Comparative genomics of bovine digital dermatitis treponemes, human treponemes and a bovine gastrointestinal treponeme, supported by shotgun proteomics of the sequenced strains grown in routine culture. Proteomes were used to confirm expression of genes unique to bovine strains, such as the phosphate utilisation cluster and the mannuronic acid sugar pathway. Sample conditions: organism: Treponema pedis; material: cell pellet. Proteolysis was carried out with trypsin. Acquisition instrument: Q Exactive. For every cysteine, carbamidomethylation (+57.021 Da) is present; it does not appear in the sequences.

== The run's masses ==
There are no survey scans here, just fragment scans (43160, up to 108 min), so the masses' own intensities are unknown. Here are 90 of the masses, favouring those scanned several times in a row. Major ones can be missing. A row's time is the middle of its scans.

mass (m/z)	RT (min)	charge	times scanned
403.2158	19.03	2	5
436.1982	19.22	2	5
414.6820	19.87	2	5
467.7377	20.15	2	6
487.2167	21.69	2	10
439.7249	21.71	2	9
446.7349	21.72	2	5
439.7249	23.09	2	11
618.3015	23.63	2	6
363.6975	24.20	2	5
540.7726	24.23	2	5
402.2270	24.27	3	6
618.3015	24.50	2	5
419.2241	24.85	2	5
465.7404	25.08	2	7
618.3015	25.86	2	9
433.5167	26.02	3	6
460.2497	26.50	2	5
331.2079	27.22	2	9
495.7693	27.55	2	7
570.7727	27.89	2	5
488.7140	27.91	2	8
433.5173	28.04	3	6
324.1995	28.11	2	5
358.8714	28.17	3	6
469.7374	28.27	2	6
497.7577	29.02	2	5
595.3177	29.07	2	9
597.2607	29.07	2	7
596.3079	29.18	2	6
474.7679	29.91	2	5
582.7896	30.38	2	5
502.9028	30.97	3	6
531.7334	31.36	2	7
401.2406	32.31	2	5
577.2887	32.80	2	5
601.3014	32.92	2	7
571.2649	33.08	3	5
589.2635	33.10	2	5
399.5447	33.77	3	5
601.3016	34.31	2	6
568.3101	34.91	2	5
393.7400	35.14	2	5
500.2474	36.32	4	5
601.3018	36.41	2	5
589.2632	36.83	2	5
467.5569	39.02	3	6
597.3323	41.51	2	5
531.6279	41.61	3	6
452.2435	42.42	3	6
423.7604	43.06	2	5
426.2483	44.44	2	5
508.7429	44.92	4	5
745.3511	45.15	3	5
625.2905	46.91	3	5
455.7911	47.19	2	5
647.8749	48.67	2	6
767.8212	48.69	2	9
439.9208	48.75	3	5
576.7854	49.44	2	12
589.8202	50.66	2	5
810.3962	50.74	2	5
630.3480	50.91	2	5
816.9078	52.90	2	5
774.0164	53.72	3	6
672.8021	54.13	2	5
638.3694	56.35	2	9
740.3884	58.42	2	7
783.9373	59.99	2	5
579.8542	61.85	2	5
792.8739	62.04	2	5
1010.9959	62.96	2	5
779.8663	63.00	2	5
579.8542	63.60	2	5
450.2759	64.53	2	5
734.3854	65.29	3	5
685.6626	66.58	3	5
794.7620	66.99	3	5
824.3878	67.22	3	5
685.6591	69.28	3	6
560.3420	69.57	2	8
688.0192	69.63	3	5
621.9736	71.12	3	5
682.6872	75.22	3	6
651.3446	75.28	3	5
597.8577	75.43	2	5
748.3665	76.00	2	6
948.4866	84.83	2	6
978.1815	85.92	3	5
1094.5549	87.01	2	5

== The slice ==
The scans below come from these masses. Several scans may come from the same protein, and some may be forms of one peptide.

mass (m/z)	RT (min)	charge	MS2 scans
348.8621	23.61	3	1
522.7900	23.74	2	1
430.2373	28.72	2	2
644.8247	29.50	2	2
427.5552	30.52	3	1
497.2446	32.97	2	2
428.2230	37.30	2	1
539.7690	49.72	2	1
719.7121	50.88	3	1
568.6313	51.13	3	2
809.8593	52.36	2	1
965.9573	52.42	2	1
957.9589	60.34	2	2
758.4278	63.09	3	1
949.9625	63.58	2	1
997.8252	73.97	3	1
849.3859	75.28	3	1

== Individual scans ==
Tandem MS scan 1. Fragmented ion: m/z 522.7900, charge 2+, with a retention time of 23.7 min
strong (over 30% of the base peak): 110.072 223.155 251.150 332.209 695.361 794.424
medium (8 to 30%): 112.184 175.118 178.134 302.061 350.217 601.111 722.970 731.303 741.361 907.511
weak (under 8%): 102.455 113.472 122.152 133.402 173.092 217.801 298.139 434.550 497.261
Peaks accounted for: Imm-H 110.07; y6 695.36; b2 251.15; b3-H2O 332.21; a2 223.16; y7 794.42; y8 907.51; b3 350.22; y1 175.12; y4 497.26
Candidate: HLVPTHQGR
Match probability: 99%
From: Tyrosine phenol-lyase (tpl, S6A8K6, Treponema pedis)

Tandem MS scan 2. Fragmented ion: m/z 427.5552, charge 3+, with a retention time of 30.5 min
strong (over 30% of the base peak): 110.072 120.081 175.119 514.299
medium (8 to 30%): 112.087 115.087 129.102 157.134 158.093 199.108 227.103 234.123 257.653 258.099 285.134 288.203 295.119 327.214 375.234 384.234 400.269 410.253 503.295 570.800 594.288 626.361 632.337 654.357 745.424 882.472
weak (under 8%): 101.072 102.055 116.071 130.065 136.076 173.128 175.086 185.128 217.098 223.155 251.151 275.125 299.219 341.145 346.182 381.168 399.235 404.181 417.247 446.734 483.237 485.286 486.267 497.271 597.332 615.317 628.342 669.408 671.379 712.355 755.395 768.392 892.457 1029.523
Peaks accounted for: Imm-H 110.07; y1 175.12; Imm-F 120.08; y6 745.42; y5 632.34; y4 503.30; y7 882.47; y1-NH3 158.09; a2 234.12; int. FH 285.13; y3 375.23; Imm-R-NH3 112.09; int. HL-CO 223.16; Imm-E 102.06; Imm-Q 101.07; y4-NH3 486.27; int. HH 275.13; y5-NH3 615.32; int. HL 251.15; y4-H2O 485.29; b3-H2O 381.17
Candidate: NFHHLEQTVR
Match probability: 99%
From: Tyrosine phenol-lyase (tpl, S6A8K6, Treponema pedis)
Further peaks fit a co-eluting peptide: RGLTPENPELR [z=3] - y2 288.20; b3 327.21; y3 417.25; y4 514.30; y5 628.34; b6 654.36

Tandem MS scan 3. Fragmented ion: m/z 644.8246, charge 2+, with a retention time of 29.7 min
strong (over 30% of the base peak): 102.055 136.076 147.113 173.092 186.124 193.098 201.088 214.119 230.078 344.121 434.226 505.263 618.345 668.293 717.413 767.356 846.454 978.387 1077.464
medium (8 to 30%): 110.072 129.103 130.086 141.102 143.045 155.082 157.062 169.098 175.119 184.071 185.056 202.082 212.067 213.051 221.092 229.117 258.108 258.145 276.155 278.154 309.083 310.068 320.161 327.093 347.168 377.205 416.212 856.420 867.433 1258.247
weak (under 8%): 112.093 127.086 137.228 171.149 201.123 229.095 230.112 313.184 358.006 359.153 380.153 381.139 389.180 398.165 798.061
Peaks accounted for: b2 230.08; y5 505.26; int. NV-CO 186.12; y8 846.45; b3 344.12; Imm-E 102.06; y6 618.35; y4 434.23; b7-NH3 767.36; y7 717.41; int. NV 214.12; y1 147.11; y1-H2O 129.10; a2 202.08; y3 377.21; b3-NH3 327.09; y2 276.16; b2-NH3 213.05; y4-H2O 416.21; int. VE 229.12; y1-NH3 130.09; y2-H2O 258.15; b2-H2O 212.07; int. VE-CO 201.12; int. AGT 230.11
Candidate: NDNVEVIAGTEK
Match probability: 99%
From: Large ribosomal subunit protein uL24 (rplX, S5ZXC0, Treponema pedis)

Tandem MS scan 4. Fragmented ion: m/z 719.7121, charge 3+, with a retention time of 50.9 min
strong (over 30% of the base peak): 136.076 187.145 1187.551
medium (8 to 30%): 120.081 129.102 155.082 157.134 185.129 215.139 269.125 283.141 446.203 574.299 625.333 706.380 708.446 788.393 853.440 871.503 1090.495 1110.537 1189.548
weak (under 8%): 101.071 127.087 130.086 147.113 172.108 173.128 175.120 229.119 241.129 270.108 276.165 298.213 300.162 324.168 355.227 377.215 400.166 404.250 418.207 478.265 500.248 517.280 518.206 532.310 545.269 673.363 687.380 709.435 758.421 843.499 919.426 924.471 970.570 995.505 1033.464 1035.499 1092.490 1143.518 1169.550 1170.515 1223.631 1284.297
Peaks accounted for: y10 1187.55; Imm-Y 136.08; y6 788.39; b8 871.50; y5 625.33; int. PGN 269.13; y9 1090.50; int. PGQ 283.14; b2 185.13; int. PGQY 446.20; b7 708.45; int. PG 155.08; a2 157.13; Imm-F 120.08; y4 478.27; y10-NH3 1170.52; y1 175.12; y8 1033.46; int. PGQYV 545.27; y7 919.43; Imm-Q 101.07; b3 298.21; b9 970.57; int. PGNM 400.17; y3 377.22; int. PG-CO 127.09; y2 276.17; y10-H2O 1169.55
Candidate: IAIKPGQYVPGNMYFTTTR
Match probability: 99%
From: Tyrosine phenol-lyase (tpl, S6A8K6, Treponema pedis)
Further peaks fit a co-eluting peptide: TLIDAAFSSGASAVK [z=2] - y1 147.11; b2 215.14; y4 404.25; y6 532.31; y9 853.44; y12 1110.54; y13 1223.63

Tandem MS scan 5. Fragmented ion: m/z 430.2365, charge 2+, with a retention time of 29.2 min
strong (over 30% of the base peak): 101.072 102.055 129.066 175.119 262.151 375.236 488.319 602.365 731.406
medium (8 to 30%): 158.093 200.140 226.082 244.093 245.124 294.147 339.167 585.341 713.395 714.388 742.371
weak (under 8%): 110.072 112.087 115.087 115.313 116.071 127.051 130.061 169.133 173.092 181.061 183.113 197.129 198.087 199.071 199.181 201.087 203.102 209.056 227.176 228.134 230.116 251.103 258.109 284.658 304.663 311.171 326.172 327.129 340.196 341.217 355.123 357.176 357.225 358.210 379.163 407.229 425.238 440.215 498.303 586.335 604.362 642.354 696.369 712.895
Peaks accounted for: y5 602.37; y3 375.24; a2 101.07; y2 262.15; y6 731.41; Imm-E 102.06; b2 129.07; y4 488.32; y1 175.12; y6-H2O 713.40; y2-NH3 245.12; y5-NH3 585.34; int. EN-H2O 226.08; int. EN 244.09; y1-NH3 158.09; int. NL-CO 200.14; int. ENL-H2O 339.17; y3-NH3 358.21; int. ENL 357.18; int. NL 228.13; int. AE 201.09; y3-H2O 357.23; int. AE-CO 173.09; Imm-R-NH3 112.09; b4-NH3 355.12; int. NLL 341.22; int. LL 227.18; b3 258.11; int. LL-CO 199.18; a3 230.12
Candidate: GAENLLSR
Match probability: 99%
From: Tyrosine phenol-lyase (tpl, S6A8K6, Treponema pedis)

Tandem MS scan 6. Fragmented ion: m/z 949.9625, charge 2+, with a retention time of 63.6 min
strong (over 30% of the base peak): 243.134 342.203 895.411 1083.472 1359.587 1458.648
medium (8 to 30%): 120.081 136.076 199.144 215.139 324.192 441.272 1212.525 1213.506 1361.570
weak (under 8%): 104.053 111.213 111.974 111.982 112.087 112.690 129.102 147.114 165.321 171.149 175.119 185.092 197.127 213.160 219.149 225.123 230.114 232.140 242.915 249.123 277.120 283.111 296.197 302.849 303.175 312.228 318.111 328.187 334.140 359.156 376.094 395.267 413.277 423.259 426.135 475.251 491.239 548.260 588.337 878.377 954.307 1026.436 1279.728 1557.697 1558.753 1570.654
Peaks accounted for: y9 895.41; y13 1359.59; y11 1083.47; b2 243.13; b3 342.20; y14 1458.65; a2 215.14; y12 1212.53; b4 441.27; b3-H2O 324.19; int. VV 199.14; Imm-Y 136.08; Imm-F 120.08; y1 175.12; y10 1026.44; int. VV-CO 171.15; b2-H2O 225.12; a4 413.28; y9-NH3 878.38; int. FE 277.12; int. LVV 312.23; int. LV 213.16; y2 232.14; int. PS 185.09; y6 548.26; y5 491.24; int. FEG 334.14; b4-H2O 423.26; int. EGM 318.11; int. FE-CO 249.12; y3 303.18; Imm-R-NH3 112.09; Imm-M 104.05
Candidate: ELVVVFEGMPSYGGMAGR
Match probability: 99%
From: Tyrosine phenol-lyase (tpl, S6A8K6, Treponema pedis)

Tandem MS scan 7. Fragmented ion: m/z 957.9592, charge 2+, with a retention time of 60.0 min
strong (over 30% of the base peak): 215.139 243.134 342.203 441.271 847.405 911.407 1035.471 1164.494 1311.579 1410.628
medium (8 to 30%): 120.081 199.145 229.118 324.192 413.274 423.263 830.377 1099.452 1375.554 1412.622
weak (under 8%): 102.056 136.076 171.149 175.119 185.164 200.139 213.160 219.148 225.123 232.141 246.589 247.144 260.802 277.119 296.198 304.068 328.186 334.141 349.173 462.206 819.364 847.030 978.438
Relative to scan 6, this peptide measures about 15.99 Da heavier. Shared peaks include scan 6's b2, b3, b4, y1 and y2. Shifted by that mass: scan 6's y9 to 911.41.
Peaks accounted for: y9-CH4SO 847.41; b2 243.13; b3 342.20; y13-CH4SO 1311.58; y11-CH4SO 1035.47; a2 215.14; b4 441.27; y9 911.41; b3-H2O 324.19; int. VV 199.15; Imm-F 120.08; a4 413.27; b4-H2O 423.26; int. VF 247.14; int. VV-CO 171.15; int. FEG 334.14; int. FE 277.12; Imm-Y 136.08; a1 102.06; b2-H2O 225.12; int. LV-CO 185.16; y2 232.14; int. LV 213.16; y1 175.12; int. VF-CO 219.15
Candidate: ELVVVFEGMPSYGGM[+15.9949]AGR
Match probability: 85%
From: Tyrosine phenol-lyase (tpl, S6A8K6, Treponema pedis)

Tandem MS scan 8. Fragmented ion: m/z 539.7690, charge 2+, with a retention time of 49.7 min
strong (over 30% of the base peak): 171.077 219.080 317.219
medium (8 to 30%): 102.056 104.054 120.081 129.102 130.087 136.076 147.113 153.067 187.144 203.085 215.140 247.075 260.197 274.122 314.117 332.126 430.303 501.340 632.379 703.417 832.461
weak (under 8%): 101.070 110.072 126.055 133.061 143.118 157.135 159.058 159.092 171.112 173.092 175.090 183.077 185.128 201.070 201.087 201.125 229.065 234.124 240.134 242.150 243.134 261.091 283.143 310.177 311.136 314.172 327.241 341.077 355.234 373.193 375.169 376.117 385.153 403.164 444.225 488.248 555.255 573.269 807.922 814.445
Peaks accounted for: a2 219.08; y3 317.22; y7 703.42; y1-H2O 129.10; y1 147.11; Imm-M 104.05; b2 247.08; y8 832.46; y5 501.34; y4 430.30; y6 632.38; Imm-E 102.06; y2 260.20; y1-NH3 130.09; int. MEA-H2O 314.12; int. AMA 274.12; int. AM 203.09; int. MEA 332.13; int. EAMA 403.16; b3 376.12; int. AIG 242.15; int. EA 201.09; int. IG-CO 143.12; y8-H2O 814.45; int. AM-CO 175.09; b2-H2O 229.07; int. AI-CO 157.14; int. EA-CO 173.09; int. AI 185.13; int. MAIG 373.19; int. IG 171.11; int. EA-H2O 183.08; int. AIGL 355.23; int. ME 261.09
Candidate: DMEAMAIGLK
Match probability: 99%
From: Tyrosine phenol-lyase (tpl, S6A8K6, Treponema pedis)

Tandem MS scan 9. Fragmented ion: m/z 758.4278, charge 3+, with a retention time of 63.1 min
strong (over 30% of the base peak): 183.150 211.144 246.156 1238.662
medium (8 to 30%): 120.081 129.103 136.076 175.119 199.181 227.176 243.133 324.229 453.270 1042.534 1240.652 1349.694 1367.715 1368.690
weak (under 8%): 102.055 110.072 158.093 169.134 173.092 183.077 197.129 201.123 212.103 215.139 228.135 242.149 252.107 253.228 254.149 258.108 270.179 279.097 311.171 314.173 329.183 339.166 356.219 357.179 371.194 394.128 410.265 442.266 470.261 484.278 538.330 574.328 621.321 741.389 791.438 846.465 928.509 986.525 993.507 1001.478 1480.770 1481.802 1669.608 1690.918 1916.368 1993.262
Peaks accounted for: y12 1238.66; int. PI 211.14; y2 246.16; int. PI-CO 183.15; a2 199.18; b2 227.18; y10 1042.53; y13 1367.72; int. PII 324.23; int. LE 243.13; Imm-F 120.08; int. PIIE 453.27; y1 175.12; y13-H2O 1349.69; int. EAG 258.11; y14 1480.77; Imm-H 110.07; int. LEAG 371.19; b3 356.22; int. VP-CO 169.13; y16 1690.92; y7 791.44; int. AGV 228.14; y5++ 311.17; y8 928.51; int. GVP 254.15; Imm-E 102.06; int. EAGV 357.18; b5 484.28; int. VP 197.13; int. LE-CO 215.14; int. LEA 314.17; y1-NH3 158.09; int. GGH 252.11
Candidate: LLEAGVPIIEPVGGHAVFLDAR
Match probability: 99%
From: Tyrosine phenol-lyase (tpl, S6A8K6, Treponema pedis)

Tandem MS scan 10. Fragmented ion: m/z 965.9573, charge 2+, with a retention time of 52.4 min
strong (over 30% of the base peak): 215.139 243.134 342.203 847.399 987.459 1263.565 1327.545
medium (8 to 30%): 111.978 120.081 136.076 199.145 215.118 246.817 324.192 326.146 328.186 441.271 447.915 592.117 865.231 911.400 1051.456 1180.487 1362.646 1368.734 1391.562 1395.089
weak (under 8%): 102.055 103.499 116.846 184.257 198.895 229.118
Relative to scan 7, this peptide measures about 16.00 Da heavier. Shared peaks include that scan's b2, b3, b4 and y9.
Peaks accounted for: b2 243.13; b3 342.20; a2 215.14; y11-CH4SO 1051.46; y13 1391.56; b4 441.27; y9 911.40; int. VV 199.15; b3-H2O 324.19; Imm-Y 136.08; Imm-F 120.08; a1 102.06
Candidate: ELVVVFEGM[+15.9949]PSYGGM[+15.9949]AGR
Match probability: 90%
From: Tyrosine phenol-lyase (tpl, S6A8K6, Treponema pedis)

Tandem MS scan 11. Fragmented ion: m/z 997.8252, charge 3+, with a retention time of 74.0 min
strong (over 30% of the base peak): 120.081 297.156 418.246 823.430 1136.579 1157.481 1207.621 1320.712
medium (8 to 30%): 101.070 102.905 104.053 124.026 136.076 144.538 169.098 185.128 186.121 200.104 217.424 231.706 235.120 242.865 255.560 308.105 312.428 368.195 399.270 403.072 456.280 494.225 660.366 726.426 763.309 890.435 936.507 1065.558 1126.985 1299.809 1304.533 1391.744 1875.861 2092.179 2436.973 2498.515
Peaks accounted for: y11 1207.62; y10 1136.58; int. PAQ 297.16; Imm-F 120.08; y4 418.25; y7 823.43; y12 1320.71; b9 1157.48; y13 1391.74; y6 660.37; b10 1304.53; Imm-Y 136.08; y8 936.51; y9 1065.56; int. PH 235.12; int. PA 169.10; Imm-Q 101.07; b2 308.11; int. AQ 200.10; Imm-M 104.05; int. AL 185.13
Candidate: FCPHLDQMQFPAQALAAELYIESGVR
Match probability: 90%
From: Tyrosine phenol-lyase (tpl, S6A8K6, Treponema pedis)

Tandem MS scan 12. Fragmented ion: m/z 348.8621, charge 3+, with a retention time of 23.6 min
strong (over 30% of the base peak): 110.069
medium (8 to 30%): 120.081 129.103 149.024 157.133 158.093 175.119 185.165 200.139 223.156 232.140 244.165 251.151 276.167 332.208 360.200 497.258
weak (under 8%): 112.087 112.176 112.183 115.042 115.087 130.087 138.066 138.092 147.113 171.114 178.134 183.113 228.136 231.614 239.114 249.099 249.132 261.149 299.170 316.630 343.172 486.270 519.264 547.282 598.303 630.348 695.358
The same neutral mass as scan 1, in a different charge state and at about the same time. The peaks in common include scan 1's b2, y1, y4 and y6.
Peaks accounted for: b2 251.15; y3 360.20; a2 223.16; b3-H2O 332.21; y1 175.12; y2 232.14; y4 497.26; y1-NH3 158.09; y6 695.36; y5 598.30; y4++ 249.13; int. TH 239.11; y3-NH3 343.17; Imm-R-NH3 112.09
Candidate: HLVPTHQGR
Match probability: 99%
From: Tyrosine phenol-lyase (tpl, S6A8K6, Treponema pedis)

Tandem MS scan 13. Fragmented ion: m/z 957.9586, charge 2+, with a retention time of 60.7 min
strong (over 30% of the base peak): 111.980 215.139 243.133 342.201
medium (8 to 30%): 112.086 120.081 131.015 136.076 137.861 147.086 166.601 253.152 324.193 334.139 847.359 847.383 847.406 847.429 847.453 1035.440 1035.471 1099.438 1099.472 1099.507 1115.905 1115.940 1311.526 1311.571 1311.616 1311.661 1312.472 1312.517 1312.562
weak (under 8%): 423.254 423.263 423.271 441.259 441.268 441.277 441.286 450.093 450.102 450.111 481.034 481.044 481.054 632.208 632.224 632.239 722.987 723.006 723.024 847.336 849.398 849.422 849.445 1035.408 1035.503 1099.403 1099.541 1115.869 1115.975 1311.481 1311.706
Peaks accounted for: b2 243.13; b3 342.20; a2 215.14; Imm-Y 136.08; Imm-F 120.08; Imm-R-NH3 112.09; y13-CH4SO 1311.57; int. FEG 334.14; b3-H2O 324.19; y11 1099.47; y11-CH4SO 1035.47; b4 441.27; b4-H2O 423.26; b10-H2O 1099.54
Candidate: ELVVVFEGM[+15.9949]PSYGGMAGR
Match probability: 35%
Could also be: ELVVVFEGMPSYGGM[+15.9949]AGR, 20%
From: Tyrosine phenol-lyase (tpl, S6A8K6, Treponema pedis), if the peptide is right

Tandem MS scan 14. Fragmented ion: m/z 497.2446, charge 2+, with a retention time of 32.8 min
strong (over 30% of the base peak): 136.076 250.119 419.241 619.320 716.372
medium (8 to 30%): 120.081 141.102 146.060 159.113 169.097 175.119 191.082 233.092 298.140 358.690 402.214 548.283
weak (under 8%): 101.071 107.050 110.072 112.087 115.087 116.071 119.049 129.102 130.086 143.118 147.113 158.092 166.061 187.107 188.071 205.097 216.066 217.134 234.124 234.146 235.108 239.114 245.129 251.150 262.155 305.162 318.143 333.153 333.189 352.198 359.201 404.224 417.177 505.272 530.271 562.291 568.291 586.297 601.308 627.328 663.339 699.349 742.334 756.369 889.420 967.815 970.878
Peaks accounted for: y6 716.37; Imm-Y 136.08; a2 250.12; y3 419.24; y5 619.32; y3-NH3 402.21; y1 175.12; int. PA-CO 141.10; int. PA 169.10; y4 548.28; y6++ 358.69; Imm-F 120.08; int. PAE 298.14; int. PF 245.13; int. PF-CO 217.13; y2-NH3 305.16; y6-NH3 699.35; y4-H2O 530.27; y1-NH3 158.09; y5-H2O 601.31; Imm-R-NH3 112.09
Candidate: NYPAEPFR
Match probability: 99%
From: Tyrosine phenol-lyase (tpl, S6A8K6, Treponema pedis)
Further peaks fit a co-eluting peptide: IHTSFIQTGTATGR [z=3] - b2 251.15; y3 333.19; b3 352.20; y4 404.22; y5 505.27; y6 562.29; b5 586.30; y7 663.34

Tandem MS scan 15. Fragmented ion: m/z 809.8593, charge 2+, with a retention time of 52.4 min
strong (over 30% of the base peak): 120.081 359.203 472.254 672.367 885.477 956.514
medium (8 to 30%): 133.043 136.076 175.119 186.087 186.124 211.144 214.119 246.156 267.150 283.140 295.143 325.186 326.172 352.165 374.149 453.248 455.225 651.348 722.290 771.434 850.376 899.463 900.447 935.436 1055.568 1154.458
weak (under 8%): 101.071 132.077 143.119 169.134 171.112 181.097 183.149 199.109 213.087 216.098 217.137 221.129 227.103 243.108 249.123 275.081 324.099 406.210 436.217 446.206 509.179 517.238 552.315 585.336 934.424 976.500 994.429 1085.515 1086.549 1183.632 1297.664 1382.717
Peaks accounted for: Imm-F 120.08; Imm-C(cam) 133.04; a2 267.15; b2 295.14; b3 352.17; y7 850.38; y10 1154.46; y9 994.43; y3 406.21; y4-H2O 517.24
Candidate: FFGICGSPSMECVK
Match probability: 90%
From: DUF4418 domain-containing protein (TPE_0934, S5ZTF9, Treponema pedis)
Further peaks fit a co-eluting peptide: VNCYGQPTPLNQVANVSIPEAR [z=3] - y1 175.12; b2 214.12; y2 246.16; b3 374.15; y5 585.34; y6 672.37; b6 722.29; y7 771.43; y8 885.48; y9 956.51; y11 1183.63

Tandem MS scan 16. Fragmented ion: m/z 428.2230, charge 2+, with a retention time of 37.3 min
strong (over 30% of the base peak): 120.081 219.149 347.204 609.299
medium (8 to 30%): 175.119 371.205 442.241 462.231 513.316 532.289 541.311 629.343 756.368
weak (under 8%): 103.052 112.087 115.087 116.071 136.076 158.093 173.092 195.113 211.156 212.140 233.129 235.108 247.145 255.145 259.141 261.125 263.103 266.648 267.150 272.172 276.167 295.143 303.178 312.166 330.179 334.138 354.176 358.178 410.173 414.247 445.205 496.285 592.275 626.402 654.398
Peaks accounted for: Imm-F 120.08; y5 609.30; y3 347.20; a2 219.15; y6 756.37; y4 462.23; y1 175.12; y2-NH3 259.14; y1-NH3 158.09; int. FD 263.10; int. FF-CO 267.15; y4-NH3 445.21; b2 247.15; int. FFD 410.17; y3-NH3 330.18; Imm-R-NH3 112.09; y5-NH3 592.28; int. AT 173.09; int. FDA 334.14; y2 276.17; int. FD-CO 235.11; int. FF 295.14
Candidate: VFFDATR
Match probability: 99%
From: Tyrosine phenol-lyase (tpl, S6A8K6, Treponema pedis)

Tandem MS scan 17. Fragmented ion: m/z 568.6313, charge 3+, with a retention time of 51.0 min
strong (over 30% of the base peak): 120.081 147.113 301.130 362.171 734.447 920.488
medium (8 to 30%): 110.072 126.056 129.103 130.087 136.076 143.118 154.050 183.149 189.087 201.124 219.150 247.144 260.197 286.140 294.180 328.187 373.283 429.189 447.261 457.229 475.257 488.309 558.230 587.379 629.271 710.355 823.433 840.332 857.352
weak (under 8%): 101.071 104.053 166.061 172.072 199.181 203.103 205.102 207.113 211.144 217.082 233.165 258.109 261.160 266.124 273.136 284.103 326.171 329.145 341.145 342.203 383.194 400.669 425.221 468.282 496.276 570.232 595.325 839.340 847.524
Peaks accounted for: Imm-F 120.08; int. FVD 362.17; y6 734.45; b2 301.13; y1 147.11; b8 857.35; y5 587.38; int. FV-CO 219.15; y2 260.20; y4 488.31; int. IFVD 475.26; b8-NH3 840.33; Imm-H 110.07; y1-H2O 129.10; b3 429.19; y1-NH3 130.09; b4 558.23; int. FV 247.14; b5 629.27; int. VDI 328.19; Imm-Y 136.08; y3 373.28; int. HQ 266.12; b8-H2O 839.34; int. QEA 329.15; int. IF-CO 233.17; a2 273.14; y7 847.52; int. QE 258.11; int. IF 261.16; int. NG 172.07; Imm-Q 101.07; b7++ 400.67; int. DII 342.20
Candidate: YHQEANGGIFVDIIK
Match probability: 99%
From: Tyrosine phenol-lyase (tpl, S6A8K6, Treponema pedis)
Further peaks fit a co-eluting peptide: SEPIDGLMFK [z=2] - b2 217.08; y2 294.18; y3 425.22; y5 595.33; y6 710.36; y8 920.49

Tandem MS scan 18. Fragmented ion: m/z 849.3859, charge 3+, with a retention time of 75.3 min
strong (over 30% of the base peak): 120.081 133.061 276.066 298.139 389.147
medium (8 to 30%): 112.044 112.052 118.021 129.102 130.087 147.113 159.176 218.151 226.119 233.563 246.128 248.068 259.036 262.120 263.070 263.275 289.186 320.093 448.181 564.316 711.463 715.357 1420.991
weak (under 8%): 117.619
Peaks accounted for: b2 276.07; Imm-F 120.08; b3 389.15; y3 289.19; y1 147.11; int. GGF 262.12; a2 248.07; y1-H2O 129.10; y5 564.32; y2 218.15; b6 715.36; y1-NH3 130.09
Candidate: DCIVNIGGFLCM[+15.9949]NDDELFQAAK
Match probability: 90%
From: Tyrosine phenol-lyase (tpl, S6A8K6, Treponema pedis)

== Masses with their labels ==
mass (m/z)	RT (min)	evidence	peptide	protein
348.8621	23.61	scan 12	HLVPTHQGR	tpl
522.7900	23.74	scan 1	HLVPTHQGR	tpl
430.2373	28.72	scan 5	GAENLLSR	tpl
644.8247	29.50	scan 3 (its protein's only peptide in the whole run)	NDNVEVIAGTEK	rplX (rests on one peptide)
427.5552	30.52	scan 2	NFHHLEQTVR	tpl
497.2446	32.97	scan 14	NYPAEPFR	tpl
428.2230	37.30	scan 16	VFFDATR	tpl
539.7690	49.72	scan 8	DMEAMAIGLK	tpl
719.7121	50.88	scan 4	IAIKPGQYVPGNMYFTTTR	tpl
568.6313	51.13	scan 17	YHQEANGGIFVDIIK	tpl
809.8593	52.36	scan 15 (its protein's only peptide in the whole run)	FFGICGSPSMECVK	DUF4418 domain-containing protein (S5ZTF9) (rests on one peptide)
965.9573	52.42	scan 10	ELVVVFEGM[+15.9949]PSYGGM[+15.9949]AGR	tpl
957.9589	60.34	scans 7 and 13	ELVVVFEGMPSYGGM[+15.9949]AGR	tpl
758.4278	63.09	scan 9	LLEAGVPIIEPVGGHAVFLDAR	tpl
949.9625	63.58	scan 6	ELVVVFEGMPSYGGMAGR	tpl
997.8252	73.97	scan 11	FCPHLDQMQFPAQALAAELYIESGVR	tpl
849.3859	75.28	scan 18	DCIVNIGGFLCM[+15.9949]NDDELFQAAK	tpl

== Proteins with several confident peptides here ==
- Scans 1, 2, 4, 5, 6, 7, 8, 9, 10, 11, 12, 14, 16, 17 and 18: 12 peptides of Tyrosine phenol-lyase (tpl, S6A8K6, Treponema pedis). These scans cover residues 5-12, 79-88, 95-145, 214-220, 261-310, 332-353 and 355-380 of its 459 residues. Scan 13 may belong here too.